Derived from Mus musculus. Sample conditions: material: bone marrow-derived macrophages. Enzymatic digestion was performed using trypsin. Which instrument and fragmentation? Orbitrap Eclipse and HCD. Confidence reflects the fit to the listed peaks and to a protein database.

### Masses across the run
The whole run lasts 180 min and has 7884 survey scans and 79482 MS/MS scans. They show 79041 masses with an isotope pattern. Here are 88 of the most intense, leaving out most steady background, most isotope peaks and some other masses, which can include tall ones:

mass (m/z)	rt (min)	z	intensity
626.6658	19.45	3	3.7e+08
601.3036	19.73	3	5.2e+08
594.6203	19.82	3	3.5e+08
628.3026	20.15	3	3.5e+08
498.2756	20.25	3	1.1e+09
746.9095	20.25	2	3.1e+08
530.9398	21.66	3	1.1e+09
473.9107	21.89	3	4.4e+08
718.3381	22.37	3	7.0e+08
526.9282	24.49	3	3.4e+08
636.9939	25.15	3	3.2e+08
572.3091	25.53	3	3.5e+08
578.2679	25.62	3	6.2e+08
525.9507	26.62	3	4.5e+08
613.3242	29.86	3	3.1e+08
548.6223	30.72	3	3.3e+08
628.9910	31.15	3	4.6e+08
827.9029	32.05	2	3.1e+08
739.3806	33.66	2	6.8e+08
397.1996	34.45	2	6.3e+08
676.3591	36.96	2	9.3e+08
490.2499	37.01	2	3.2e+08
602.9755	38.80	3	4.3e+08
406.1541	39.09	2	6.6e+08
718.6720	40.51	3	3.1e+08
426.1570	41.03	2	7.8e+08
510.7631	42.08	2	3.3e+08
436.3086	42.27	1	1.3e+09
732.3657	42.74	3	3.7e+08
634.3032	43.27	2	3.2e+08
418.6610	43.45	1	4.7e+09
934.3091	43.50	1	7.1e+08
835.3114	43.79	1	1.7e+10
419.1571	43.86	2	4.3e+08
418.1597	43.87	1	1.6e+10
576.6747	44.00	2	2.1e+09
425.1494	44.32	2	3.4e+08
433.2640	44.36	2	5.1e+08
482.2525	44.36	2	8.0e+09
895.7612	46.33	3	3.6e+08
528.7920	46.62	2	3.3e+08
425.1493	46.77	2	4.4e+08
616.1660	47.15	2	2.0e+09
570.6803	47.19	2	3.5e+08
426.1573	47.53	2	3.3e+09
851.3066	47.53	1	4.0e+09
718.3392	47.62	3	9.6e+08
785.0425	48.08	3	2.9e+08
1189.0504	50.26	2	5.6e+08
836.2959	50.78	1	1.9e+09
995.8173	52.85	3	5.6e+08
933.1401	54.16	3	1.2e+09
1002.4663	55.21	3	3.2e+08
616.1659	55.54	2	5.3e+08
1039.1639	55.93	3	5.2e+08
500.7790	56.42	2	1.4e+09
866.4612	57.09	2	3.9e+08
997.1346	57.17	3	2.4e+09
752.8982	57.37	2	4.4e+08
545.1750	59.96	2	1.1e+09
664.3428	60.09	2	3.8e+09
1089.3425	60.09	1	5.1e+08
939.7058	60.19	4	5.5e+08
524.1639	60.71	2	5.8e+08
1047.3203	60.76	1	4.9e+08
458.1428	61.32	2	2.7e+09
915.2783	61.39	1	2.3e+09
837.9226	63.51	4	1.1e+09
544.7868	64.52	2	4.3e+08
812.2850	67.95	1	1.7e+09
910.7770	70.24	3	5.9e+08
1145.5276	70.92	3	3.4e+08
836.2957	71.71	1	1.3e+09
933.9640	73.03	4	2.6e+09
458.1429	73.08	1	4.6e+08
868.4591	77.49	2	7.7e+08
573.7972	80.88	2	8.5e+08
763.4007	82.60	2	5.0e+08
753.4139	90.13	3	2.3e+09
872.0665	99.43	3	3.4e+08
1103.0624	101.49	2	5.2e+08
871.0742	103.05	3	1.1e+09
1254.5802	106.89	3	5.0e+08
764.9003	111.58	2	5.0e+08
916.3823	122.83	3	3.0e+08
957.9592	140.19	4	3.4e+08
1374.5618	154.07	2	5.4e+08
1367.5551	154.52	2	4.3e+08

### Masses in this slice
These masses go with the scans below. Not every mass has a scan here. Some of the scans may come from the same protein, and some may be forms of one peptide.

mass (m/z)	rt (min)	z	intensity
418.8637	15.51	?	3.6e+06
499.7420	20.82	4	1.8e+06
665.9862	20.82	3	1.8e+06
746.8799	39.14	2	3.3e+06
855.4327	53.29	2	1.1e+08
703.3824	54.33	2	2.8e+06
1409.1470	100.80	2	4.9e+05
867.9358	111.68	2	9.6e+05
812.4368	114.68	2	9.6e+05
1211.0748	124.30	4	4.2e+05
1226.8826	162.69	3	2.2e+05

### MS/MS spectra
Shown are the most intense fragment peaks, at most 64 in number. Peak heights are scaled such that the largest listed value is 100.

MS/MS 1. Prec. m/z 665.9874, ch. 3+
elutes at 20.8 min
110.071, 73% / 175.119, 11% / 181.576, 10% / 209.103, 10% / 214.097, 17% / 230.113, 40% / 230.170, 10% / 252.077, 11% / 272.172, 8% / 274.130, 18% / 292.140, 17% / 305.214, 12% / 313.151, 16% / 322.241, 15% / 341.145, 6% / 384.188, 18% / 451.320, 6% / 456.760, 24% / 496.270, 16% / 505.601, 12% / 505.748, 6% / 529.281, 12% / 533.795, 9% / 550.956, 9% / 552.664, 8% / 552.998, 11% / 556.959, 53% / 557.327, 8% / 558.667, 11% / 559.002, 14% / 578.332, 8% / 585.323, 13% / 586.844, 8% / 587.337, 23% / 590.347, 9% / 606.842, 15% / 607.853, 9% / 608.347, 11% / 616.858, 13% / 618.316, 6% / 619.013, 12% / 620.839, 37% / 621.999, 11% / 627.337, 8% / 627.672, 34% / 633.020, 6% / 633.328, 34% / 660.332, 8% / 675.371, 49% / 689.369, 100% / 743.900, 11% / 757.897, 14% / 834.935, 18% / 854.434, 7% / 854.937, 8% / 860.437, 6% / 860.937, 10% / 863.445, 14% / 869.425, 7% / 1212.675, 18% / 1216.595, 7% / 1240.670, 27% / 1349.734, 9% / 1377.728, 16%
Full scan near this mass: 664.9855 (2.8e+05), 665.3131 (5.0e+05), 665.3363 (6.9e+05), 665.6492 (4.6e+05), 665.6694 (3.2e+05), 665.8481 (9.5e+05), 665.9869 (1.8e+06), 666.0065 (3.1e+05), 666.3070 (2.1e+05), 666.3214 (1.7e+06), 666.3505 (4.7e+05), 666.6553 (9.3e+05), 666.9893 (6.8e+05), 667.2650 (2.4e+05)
Ranking:
1. [TMTpro]-HSLRAEGGGAHHAT[Phospho]PN (confidence 0.90)
Interpreted peaks: 110.071 is H immonium; 230.113 is y2; 305.214 is cleaved tag; 313.151 is y3-H3PO4; 384.188 is y4-H3PO4; 585.323 is b9++; 620.839 is b10++; 633.328 is precursor-H3PO4+++; 689.369 is b11++; 757.897 is b12++; 834.935 is b14-H3PO4++; 1212.675 is a10; 1240.670 is b10; 1349.734 is a11; 1377.728 is b11

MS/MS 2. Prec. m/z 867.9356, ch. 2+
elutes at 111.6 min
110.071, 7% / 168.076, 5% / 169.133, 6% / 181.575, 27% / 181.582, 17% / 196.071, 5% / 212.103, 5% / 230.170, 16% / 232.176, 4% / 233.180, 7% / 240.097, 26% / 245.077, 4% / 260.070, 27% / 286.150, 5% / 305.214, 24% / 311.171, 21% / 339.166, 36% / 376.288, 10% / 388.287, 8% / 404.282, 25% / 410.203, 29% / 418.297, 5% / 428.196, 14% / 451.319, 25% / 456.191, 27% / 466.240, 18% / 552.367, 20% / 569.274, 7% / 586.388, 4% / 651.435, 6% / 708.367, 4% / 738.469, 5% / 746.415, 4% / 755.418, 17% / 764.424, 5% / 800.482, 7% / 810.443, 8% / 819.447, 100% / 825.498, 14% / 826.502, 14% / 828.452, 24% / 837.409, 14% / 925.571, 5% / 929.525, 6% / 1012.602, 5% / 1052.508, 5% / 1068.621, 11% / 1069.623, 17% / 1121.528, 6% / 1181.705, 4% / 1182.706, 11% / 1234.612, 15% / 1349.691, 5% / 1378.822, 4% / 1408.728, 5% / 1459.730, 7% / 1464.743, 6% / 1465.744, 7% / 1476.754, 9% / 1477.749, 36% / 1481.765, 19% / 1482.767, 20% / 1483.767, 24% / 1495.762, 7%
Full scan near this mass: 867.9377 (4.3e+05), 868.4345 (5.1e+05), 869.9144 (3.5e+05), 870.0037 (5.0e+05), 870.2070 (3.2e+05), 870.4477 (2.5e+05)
Ranking:
1. [TMTpro]-VIS[Phospho]VDELEYRQ (confidence 0.90)
Interpreted peaks: 286.150 is y2-NH3; 305.214 is cleaved tag; 376.288 is a1; 404.282 is b1; 410.203 is y6-H2O++; 466.240 is y3; 586.388 is b3-H3PO4; 708.367 is y5; 800.482 is b5-H3PO4; 837.409 is y6; 929.525 is b6-H3PO4

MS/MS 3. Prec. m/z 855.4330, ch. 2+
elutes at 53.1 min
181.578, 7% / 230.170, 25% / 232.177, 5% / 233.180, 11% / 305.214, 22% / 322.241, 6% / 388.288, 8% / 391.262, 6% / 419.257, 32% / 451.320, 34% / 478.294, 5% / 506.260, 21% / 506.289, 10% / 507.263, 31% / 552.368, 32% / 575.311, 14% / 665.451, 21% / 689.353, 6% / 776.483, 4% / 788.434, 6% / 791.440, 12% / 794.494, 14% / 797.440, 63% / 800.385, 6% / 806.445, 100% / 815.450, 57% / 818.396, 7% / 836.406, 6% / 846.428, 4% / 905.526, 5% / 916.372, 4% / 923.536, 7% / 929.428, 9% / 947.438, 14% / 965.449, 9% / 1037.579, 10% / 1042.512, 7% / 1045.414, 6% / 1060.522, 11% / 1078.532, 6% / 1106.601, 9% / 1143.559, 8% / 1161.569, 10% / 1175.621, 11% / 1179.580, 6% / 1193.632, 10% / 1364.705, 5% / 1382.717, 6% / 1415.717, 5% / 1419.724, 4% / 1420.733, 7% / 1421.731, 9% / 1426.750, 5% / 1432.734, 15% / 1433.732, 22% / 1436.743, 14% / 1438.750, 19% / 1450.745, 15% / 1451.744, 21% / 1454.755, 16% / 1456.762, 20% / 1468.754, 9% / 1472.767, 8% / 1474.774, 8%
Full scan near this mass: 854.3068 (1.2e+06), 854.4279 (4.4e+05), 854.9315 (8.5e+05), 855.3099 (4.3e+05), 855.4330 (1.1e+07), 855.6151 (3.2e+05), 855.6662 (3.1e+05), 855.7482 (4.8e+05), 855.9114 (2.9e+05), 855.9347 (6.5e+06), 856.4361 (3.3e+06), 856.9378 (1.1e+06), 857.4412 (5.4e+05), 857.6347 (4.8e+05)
Ranking:
1. [TMTpro]-NSS[Phospho]NEELTK[TMTpro] (confidence 0.99)
Interpreted peaks: 305.214 is cleaved tag; 391.262 is a1; 419.257 is b1; 451.320 is y1; 478.294 is a2; 506.289 is b2; 552.368 is y2; 575.311 is b3-H3PO4; 665.451 is y3; 689.353 is b4-H3PO4; 776.483 is y4-H2O; 794.494 is y4; 806.445 is precursor-H3PO4++; 818.396 is b5-H3PO4; 846.428 is precursor-H2O++; 905.526 is y5-H2O; 916.372 is b5; 923.536 is y5; 947.438 is b6-H3PO4; 1037.579 is y6; 1045.414 is b6; 1060.522 is b7-H3PO4; 1106.601 is y7-H3PO4; 1161.569 is b8-H3PO4; 1193.632 is y8-H3PO4

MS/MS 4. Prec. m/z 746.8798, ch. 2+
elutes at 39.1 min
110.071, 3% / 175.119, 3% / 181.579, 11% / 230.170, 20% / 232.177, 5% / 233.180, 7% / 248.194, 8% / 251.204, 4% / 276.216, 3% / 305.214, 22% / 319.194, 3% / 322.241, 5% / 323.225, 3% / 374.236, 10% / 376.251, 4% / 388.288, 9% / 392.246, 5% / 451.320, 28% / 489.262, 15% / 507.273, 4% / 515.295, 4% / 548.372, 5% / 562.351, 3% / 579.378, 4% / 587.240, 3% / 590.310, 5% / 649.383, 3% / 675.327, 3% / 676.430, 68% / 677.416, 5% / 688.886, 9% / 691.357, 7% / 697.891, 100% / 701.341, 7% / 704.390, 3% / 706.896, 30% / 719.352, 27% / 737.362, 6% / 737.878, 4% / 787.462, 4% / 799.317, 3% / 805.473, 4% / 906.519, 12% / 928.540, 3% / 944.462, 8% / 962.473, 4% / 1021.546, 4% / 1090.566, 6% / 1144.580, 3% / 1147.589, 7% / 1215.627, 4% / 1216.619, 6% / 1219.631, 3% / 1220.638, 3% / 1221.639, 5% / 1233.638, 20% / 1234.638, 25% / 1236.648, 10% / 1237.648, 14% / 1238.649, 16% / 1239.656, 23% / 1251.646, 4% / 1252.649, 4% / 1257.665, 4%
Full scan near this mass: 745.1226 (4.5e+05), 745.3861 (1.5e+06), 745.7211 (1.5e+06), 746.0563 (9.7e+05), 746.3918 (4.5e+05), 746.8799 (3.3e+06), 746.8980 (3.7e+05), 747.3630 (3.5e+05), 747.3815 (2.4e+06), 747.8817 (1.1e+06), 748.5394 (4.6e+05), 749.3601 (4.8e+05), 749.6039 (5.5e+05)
Ranking:
1. [TMTpro]-S[Phospho]DTEPQK[TMTpro] (confidence 0.98)
Interpreted peaks: 305.214 is cleaved tag; 451.320 is y1; 489.262 is b2-H3PO4; 562.351 is y2-NH3; 579.378 is y2; 587.240 is b2; 590.310 is b3-H3PO4; 676.430 is y3; 697.891 is precursor-H3PO4++; 719.352 is b4-H3PO4; 737.878 is precursor-H2O++; 787.462 is y4-H2O; 799.317 is b4-H2O; 805.473 is y4; 906.519 is y5; 944.462 is b6-H3PO4; 1021.546 is y6

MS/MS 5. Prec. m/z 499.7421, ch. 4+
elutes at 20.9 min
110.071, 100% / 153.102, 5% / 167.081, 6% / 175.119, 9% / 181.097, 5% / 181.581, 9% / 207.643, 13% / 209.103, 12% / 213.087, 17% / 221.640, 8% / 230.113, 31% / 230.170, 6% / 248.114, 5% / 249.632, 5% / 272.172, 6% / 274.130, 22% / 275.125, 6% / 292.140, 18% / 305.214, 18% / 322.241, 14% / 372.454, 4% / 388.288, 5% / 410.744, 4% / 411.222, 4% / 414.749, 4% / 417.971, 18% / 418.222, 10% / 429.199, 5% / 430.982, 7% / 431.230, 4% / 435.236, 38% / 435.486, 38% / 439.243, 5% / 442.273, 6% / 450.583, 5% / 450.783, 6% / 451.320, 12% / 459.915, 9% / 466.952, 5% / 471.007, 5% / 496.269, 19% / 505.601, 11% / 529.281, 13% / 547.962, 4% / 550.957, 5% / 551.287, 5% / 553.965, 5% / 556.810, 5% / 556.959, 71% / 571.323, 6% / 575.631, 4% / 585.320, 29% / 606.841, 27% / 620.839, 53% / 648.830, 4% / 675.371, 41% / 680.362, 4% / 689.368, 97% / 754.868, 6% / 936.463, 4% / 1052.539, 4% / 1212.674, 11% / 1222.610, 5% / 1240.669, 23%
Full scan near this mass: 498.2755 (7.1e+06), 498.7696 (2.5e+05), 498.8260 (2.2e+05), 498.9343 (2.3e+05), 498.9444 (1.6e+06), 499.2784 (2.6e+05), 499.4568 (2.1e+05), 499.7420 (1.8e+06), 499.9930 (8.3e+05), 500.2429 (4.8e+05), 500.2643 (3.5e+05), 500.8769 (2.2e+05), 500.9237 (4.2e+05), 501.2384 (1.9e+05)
Same neutral mass as scan 1, at another charge and at about the same time. Shared peaks include scan 1's b9++, b10, b10++, b11++ and y2.
Ranking:
1. [TMTpro]-HSLRAEGGGAHHAT[Phospho]PN (confidence 0.99)
Interpreted peaks: 110.071 is H immonium; 209.103 is int. AH; 213.087 is y2-NH3; 221.640 is b1++; 230.113 is y2; 275.125 is int. HH; 305.214 is cleaved tag; 442.273 is b1; 459.915 is b11+++; 505.601 is b12+++; 529.281 is b13+++; 556.810 is b8++; 585.320 is b9++; 620.839 is b10++; 680.362 is b11-H2O++; 689.368 is b11++; 1212.674 is a10; 1240.669 is b10

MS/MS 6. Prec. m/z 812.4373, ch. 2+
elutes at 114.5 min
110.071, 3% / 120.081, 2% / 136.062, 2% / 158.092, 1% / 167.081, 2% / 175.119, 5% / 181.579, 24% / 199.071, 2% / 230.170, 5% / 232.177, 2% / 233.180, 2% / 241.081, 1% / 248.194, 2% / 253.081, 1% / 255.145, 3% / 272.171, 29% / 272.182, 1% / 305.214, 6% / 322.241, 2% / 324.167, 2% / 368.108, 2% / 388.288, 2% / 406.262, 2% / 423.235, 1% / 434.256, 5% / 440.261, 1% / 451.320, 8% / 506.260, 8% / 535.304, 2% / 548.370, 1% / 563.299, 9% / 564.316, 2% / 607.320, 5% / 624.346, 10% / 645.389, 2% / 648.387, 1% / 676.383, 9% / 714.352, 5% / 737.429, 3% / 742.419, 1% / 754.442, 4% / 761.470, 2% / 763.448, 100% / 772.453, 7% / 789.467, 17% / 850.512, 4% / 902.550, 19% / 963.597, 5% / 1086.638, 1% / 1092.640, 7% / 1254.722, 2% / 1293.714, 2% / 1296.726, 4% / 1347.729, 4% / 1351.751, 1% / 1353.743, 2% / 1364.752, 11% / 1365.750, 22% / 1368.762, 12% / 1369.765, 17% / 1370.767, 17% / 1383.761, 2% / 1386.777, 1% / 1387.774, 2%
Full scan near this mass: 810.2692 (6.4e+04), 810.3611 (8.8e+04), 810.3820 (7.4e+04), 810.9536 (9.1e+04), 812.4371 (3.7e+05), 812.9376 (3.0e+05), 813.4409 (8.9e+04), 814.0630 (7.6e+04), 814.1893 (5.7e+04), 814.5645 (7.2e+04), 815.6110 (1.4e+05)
Ranking:
1. [TMTpro]-EELLLPSVS[Phospho]PR (confidence 0.99)
Interpreted peaks: 158.092 is y1-NH3; 175.119 is y1; 255.145 is y2-NH3; 272.171 is y2; 305.214 is cleaved tag; 406.262 is a1; 434.256 is b1; 440.261 is y4-H3PO4; 535.304 is a2; 563.299 is b2; 624.346 is y6-H3PO4; 648.387 is a3; 676.383 is b3; 737.429 is y7-H3PO4; 761.470 is a4; 763.448 is precursor-H3PO4++; 789.467 is b4; 850.512 is y8-H3PO4; 902.550 is b5; 963.597 is y9-H3PO4; 1086.638 is b7; 1092.640 is y10-H3PO4; 1254.722 is b9-H3PO4

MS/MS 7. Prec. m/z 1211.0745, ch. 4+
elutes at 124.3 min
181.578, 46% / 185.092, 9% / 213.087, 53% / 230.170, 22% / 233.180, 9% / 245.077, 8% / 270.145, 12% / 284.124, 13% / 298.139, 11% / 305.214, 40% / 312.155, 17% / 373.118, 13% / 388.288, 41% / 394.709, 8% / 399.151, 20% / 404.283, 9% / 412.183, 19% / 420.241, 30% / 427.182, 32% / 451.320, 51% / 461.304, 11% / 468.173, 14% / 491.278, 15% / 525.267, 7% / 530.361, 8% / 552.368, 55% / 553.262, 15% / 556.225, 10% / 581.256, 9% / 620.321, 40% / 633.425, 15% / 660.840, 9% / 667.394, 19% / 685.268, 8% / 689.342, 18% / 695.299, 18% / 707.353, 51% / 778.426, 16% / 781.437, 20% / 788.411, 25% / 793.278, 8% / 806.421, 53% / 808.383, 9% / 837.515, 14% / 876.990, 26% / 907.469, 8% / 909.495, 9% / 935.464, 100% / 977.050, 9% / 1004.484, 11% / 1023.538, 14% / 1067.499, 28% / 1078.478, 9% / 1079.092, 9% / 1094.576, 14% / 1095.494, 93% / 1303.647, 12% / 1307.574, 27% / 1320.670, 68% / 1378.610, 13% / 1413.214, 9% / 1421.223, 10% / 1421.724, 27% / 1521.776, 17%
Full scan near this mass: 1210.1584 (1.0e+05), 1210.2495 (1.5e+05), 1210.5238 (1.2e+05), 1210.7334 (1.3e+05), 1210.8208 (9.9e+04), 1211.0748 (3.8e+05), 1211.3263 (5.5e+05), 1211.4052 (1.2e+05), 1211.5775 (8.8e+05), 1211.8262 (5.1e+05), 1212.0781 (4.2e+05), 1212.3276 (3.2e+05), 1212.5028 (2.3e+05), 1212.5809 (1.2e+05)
Ranking:
1. [TMTpro]-DAESVEC[Carbamidomethyl]PDADS[Phospho]LNIPDVDEEGFSIK[TMTpro]PEANQNDTK[TMTpro] (confidence 0.99)
Interpreted peaks: 185.092 is int. PD-CO; 213.087 is int. PD; 245.077 is int. DE; 284.124 is int. PDA; 298.139 is int. PEA; 305.214 is cleaved tag; 312.155 is int. PDV; 373.118 is int. C[Carbamidomethyl]PD; 399.151 is int. PDAD; 412.183 is int. PEAN; 420.241 is b1; 427.182 is int. PDVD; 451.320 is y1; 491.278 is b2; 530.361 is int. K[TMTpro]P; 552.368 is y2; 556.225 is int. PDVDE; 620.321 is b3; 633.425 is int. SIK[TMTpro]; 660.840 is y9++; 667.394 is y3; 685.268 is int. PDVDEE; 689.342 is b4-H2O; 707.353 is b4; 778.426 is a5; 781.437 is y4; 788.411 is b5-H2O; 806.421 is b5; 876.990 is y10++; 907.469 is a6; 909.495 is y5; 935.464 is b6; 977.050 is y12++; 1023.538 is y6; 1067.499 is a7; 1079.092 is y14++; 1094.576 is y7; 1095.494 is b7; 1303.647 is y9-NH3; 1307.574 is b9; 1320.670 is y9; 1378.610 is b10; 1421.223 is y20++; 1421.724 is y20++ isotope

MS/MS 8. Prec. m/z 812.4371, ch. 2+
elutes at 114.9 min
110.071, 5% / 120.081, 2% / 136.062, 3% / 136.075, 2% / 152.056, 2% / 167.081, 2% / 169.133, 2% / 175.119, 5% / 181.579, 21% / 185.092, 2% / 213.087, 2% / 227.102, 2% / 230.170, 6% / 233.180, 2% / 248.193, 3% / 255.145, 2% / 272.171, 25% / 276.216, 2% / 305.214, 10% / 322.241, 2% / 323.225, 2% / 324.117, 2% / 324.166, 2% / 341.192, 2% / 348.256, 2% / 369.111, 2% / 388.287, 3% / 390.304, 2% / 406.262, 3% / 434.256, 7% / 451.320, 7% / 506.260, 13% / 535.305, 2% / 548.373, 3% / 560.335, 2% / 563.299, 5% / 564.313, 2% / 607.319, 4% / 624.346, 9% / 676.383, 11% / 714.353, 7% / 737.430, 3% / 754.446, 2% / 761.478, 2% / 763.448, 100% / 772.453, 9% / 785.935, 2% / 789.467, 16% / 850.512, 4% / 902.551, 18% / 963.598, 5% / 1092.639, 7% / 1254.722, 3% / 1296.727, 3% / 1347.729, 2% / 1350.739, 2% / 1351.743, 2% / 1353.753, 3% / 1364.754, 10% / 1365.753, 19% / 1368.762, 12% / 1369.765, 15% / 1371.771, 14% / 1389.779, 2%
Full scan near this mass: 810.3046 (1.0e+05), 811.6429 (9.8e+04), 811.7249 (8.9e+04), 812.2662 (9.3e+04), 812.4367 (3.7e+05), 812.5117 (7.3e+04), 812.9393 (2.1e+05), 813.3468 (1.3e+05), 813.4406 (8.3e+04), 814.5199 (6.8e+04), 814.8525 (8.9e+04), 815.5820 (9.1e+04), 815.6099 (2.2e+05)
The same precursor as scan 6 and at about the same time. Recurring here: scan 6's b1, b2, b3, b4, b5, y1 and y2.
Ranking:
1. [TMTpro]-EELLLPSVS[Phospho]PR (confidence 0.95)
Interpreted peaks: 167.081 is int. PS-H2O; 175.119 is y1; 185.092 is int. PS; 255.145 is y2-NH3; 272.171 is y2; 305.214 is cleaved tag; 341.192 is y3-H3PO4; 406.262 is a1; 434.256 is b1; 535.305 is a2; 563.299 is b2; 624.346 is y6-H3PO4; 676.383 is b3; 737.430 is y7-H3PO4; 763.448 is precursor-H3PO4++; 789.467 is b4; 850.512 is y8-H3PO4; 902.551 is b5; 963.598 is y9-H3PO4; 1092.639 is y10-H3PO4; 1254.722 is b9-H3PO4

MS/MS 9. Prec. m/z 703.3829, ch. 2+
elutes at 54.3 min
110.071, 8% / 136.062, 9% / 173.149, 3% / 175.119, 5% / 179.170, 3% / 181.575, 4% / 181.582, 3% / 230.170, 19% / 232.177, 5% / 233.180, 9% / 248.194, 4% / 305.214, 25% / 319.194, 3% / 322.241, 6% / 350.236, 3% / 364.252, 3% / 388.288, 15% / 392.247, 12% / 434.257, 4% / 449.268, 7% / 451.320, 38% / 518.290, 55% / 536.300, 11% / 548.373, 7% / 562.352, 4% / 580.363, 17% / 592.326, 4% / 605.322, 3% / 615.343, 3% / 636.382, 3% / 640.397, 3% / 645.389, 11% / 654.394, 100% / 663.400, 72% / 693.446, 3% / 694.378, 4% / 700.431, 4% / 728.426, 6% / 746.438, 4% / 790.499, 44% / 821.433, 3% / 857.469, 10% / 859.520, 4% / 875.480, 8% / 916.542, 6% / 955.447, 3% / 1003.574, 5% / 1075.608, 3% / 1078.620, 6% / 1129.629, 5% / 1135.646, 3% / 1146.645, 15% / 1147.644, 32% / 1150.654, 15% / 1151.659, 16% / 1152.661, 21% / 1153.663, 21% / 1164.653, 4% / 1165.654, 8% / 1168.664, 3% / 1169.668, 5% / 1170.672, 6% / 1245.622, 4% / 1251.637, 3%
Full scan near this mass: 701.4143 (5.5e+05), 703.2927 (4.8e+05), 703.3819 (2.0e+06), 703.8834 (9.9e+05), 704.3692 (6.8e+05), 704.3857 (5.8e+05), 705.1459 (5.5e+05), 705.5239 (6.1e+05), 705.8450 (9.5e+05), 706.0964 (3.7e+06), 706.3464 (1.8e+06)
Ranking:
1. [TMTpro]-SGS[Phospho]PLEK[TMTpro] (confidence 0.99)
Interpreted peaks: 305.214 is cleaved tag; 364.252 is a1; 392.247 is b1; 449.268 is b2; 451.320 is y1; 518.290 is b3-H3PO4; 562.352 is y2-H2O; 580.363 is y2; 615.343 is b4-H3PO4; 654.394 is precursor-H3PO4++; 693.446 is y3; 694.378 is precursor-H2O++; 728.426 is b5-H3PO4; 790.499 is y4; 857.469 is b6-H3PO4; 859.520 is y5-H3PO4; 916.542 is y6-H3PO4; 955.447 is b6

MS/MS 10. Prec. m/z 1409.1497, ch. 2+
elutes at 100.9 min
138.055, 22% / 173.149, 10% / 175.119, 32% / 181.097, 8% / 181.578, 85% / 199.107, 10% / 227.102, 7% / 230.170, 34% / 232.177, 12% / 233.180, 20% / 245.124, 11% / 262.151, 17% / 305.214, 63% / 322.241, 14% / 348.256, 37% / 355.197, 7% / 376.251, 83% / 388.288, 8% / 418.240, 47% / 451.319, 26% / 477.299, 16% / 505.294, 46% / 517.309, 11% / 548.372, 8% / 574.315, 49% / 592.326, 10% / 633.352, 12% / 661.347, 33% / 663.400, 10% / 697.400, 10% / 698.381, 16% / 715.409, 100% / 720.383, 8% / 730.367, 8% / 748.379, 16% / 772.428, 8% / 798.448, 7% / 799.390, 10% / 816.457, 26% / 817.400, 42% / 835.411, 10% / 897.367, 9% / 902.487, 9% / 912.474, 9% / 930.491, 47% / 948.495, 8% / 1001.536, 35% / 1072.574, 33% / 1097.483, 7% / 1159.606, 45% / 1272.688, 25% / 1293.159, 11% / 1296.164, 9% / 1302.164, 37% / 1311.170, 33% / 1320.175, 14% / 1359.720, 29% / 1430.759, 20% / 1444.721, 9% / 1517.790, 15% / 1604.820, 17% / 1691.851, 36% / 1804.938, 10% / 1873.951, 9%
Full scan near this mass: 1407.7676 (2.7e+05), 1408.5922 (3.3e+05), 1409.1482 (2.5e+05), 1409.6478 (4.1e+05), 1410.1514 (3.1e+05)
Ranking:
1. [TMTpro]-AESS[Phospho]SSIS[Phospho]SSASLSAANTPTVGVSR (confidence 0.30)
2. [TMTpro]-AESSS[Phospho]SIS[Phospho]SSASLSAANTPTVGVSR (confidence 0.20)
3. [TMTpro]-AESS[Phospho]SS[Phospho]ISSSASLSAANTPTVGVSR (confidence 0.15)
4. [TMTpro]-AESSS[Phospho]S[Phospho]ISSSASLSAANTPTVGVSR (confidence 0.10)
Interpreted peaks (best match): 175.119 is y1; 181.097 is int. TP-H2O; 199.107 is int. TP; 245.124 is y2-NH3; 262.151 is y2; 305.214 is cleaved tag; 348.256 is a1; 355.197 is int. PTVG; 376.251 is b1; 418.240 is y4; 477.299 is a2; 505.294 is b2; 517.309 is y5; 574.315 is b3-H2O; 592.326 is b3; 661.347 is b4-H3PO4; 697.400 is y7-H2O; 698.381 is y7-NH3; 715.409 is y7; 748.379 is b5-H3PO4; 798.448 is y8-H2O; 816.457 is y8; 835.411 is b6-H3PO4; 930.491 is y9; 948.495 is b7-H3PO4; 1001.536 is y10; 1072.574 is y11; 1159.606 is y12; 1272.688 is y13; 1359.720 is y14; 1430.759 is y15; 1517.790 is y16; 1604.820 is y17; 1873.951 is y20-H3PO4

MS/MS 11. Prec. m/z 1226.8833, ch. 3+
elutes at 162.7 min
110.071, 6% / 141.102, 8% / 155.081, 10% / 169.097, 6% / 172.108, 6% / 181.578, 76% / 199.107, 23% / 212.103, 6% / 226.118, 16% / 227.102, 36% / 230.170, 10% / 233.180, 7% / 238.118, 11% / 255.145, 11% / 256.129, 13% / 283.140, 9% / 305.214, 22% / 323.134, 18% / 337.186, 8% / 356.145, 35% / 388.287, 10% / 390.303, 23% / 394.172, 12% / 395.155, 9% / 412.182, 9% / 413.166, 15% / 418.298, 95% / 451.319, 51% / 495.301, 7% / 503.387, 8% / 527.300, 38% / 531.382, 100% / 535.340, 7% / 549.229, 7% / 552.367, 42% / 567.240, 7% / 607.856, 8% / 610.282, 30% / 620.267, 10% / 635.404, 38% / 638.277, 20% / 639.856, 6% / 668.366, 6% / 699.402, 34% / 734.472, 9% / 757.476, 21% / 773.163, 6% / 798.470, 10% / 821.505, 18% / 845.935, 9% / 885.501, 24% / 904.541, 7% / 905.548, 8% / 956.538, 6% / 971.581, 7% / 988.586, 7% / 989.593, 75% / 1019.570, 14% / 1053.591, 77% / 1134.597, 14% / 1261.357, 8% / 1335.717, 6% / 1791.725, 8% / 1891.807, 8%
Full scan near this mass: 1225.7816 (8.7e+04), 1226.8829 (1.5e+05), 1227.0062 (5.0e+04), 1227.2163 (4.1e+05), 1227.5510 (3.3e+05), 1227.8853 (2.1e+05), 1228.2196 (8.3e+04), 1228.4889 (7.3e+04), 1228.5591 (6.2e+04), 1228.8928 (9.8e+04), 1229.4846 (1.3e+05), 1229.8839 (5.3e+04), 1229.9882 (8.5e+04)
Ranking:
1. [TMTpro]-LLPEFDDS[Phospho]DY[Phospho]DDVPEEGPGAPASVM[Oxidation]TK[TMTpro] (confidence 0.99)
Interpreted peaks: 141.102 is int. AP-CO; 155.081 is int. GP; 169.097 is int. AP; 199.107 is int. PE-CO; 212.103 is int. GPG; 226.118 is int. PGA; 227.102 is int. PE; 238.118 is int. PAS-H2O; 256.129 is int. PAS; 283.140 is int. GPGA; 305.214 is cleaved tag; 356.145 is int. PEE; 390.303 is a1; 413.166 is int. PEEG; 418.298 is b1; 451.319 is y1; 495.301 is y7-CH4SO++; 503.387 is a2; 527.300 is y7++; 531.382 is b2; 535.340 is y2-NH3; 552.367 is y2; 567.240 is int. PEEGPG; 607.856 is y10-CH4SO++; 635.404 is y3-CH4SO; 639.856 is y10++; 668.366 is y11++; 699.402 is y3; 734.472 is y4-CH4SO; 757.476 is b4; 798.470 is y4; 821.505 is y5-CH4SO; 845.935 is y14++; 885.501 is y5; 904.541 is b5; 905.548 is b5 isotope; 956.538 is y6; 989.593 is y7-CH4SO; 1019.570 is b6; 1053.591 is y7; 1134.597 is b7; 1335.717 is y11; 1791.725 is b12-H3PO4

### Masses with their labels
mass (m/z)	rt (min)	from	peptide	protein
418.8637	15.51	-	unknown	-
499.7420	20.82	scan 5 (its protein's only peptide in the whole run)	[TMTpro]-HSLRAEGGGAHHAT[Phospho]PN	Parvg (rests on one peptide)
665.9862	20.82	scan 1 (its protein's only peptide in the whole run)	[TMTpro]-HSLRAEGGGAHHAT[Phospho]PN	Parvg (rests on one peptide)
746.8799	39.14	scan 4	[TMTpro]-S[Phospho]DTEPQK[TMTpro]	Ehbp1
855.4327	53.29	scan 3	[TMTpro]-NSS[Phospho]NEELTK[TMTpro]	Fcho2
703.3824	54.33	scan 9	[TMTpro]-SGS[Phospho]PLEK[TMTpro]	Eif4enif1
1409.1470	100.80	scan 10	[TMTpro]-AESS[Phospho]SSIS[Phospho]SSASLSAANTPTVGVSR (only a guess)	Fcho2, if the peptide is right
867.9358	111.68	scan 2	[TMTpro]-VIS[Phospho]VDELEYRQ	Eif4enif1
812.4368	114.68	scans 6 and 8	[TMTpro]-EELLLPSVS[Phospho]PR	Arap1
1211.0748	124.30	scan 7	[TMTpro]-DAESVEC[Carbamidomethyl]PDADS[Phospho]LNIPDVDEEGFSIK[TMTpro]PEANQNDTK[TMTpro]	Fcho2
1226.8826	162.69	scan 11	[TMTpro]-LLPEFDDS[Phospho]DY[Phospho]DDVPEEGPGAPASVM[Oxidation]TK[TMTpro]	Arap1

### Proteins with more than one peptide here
- Scans 2 and 9: 2 peptides of Eukaryotic translation initiation factor 4E transporter (Eif4enif1, Q9EST3). These scans cover residues 135-141 and 973-983 of its 983 residues.
- Scans 3 and 7: 2 peptides of F-BAR domain only protein 2 (Fcho2, Q3UQN2). These scans cover residues 301-335 and 401-409 of its 809 residues. Scan 10 may belong here too.
- Scans 6, 8 and 11: 2 peptides of Arf-GAP with Rho-GAP domain, ANK repeat and PH domain-containing protein 1 (Arap1, Q4LDD4). These scans cover residues 175-185 and 225-251 of its 1452 residues.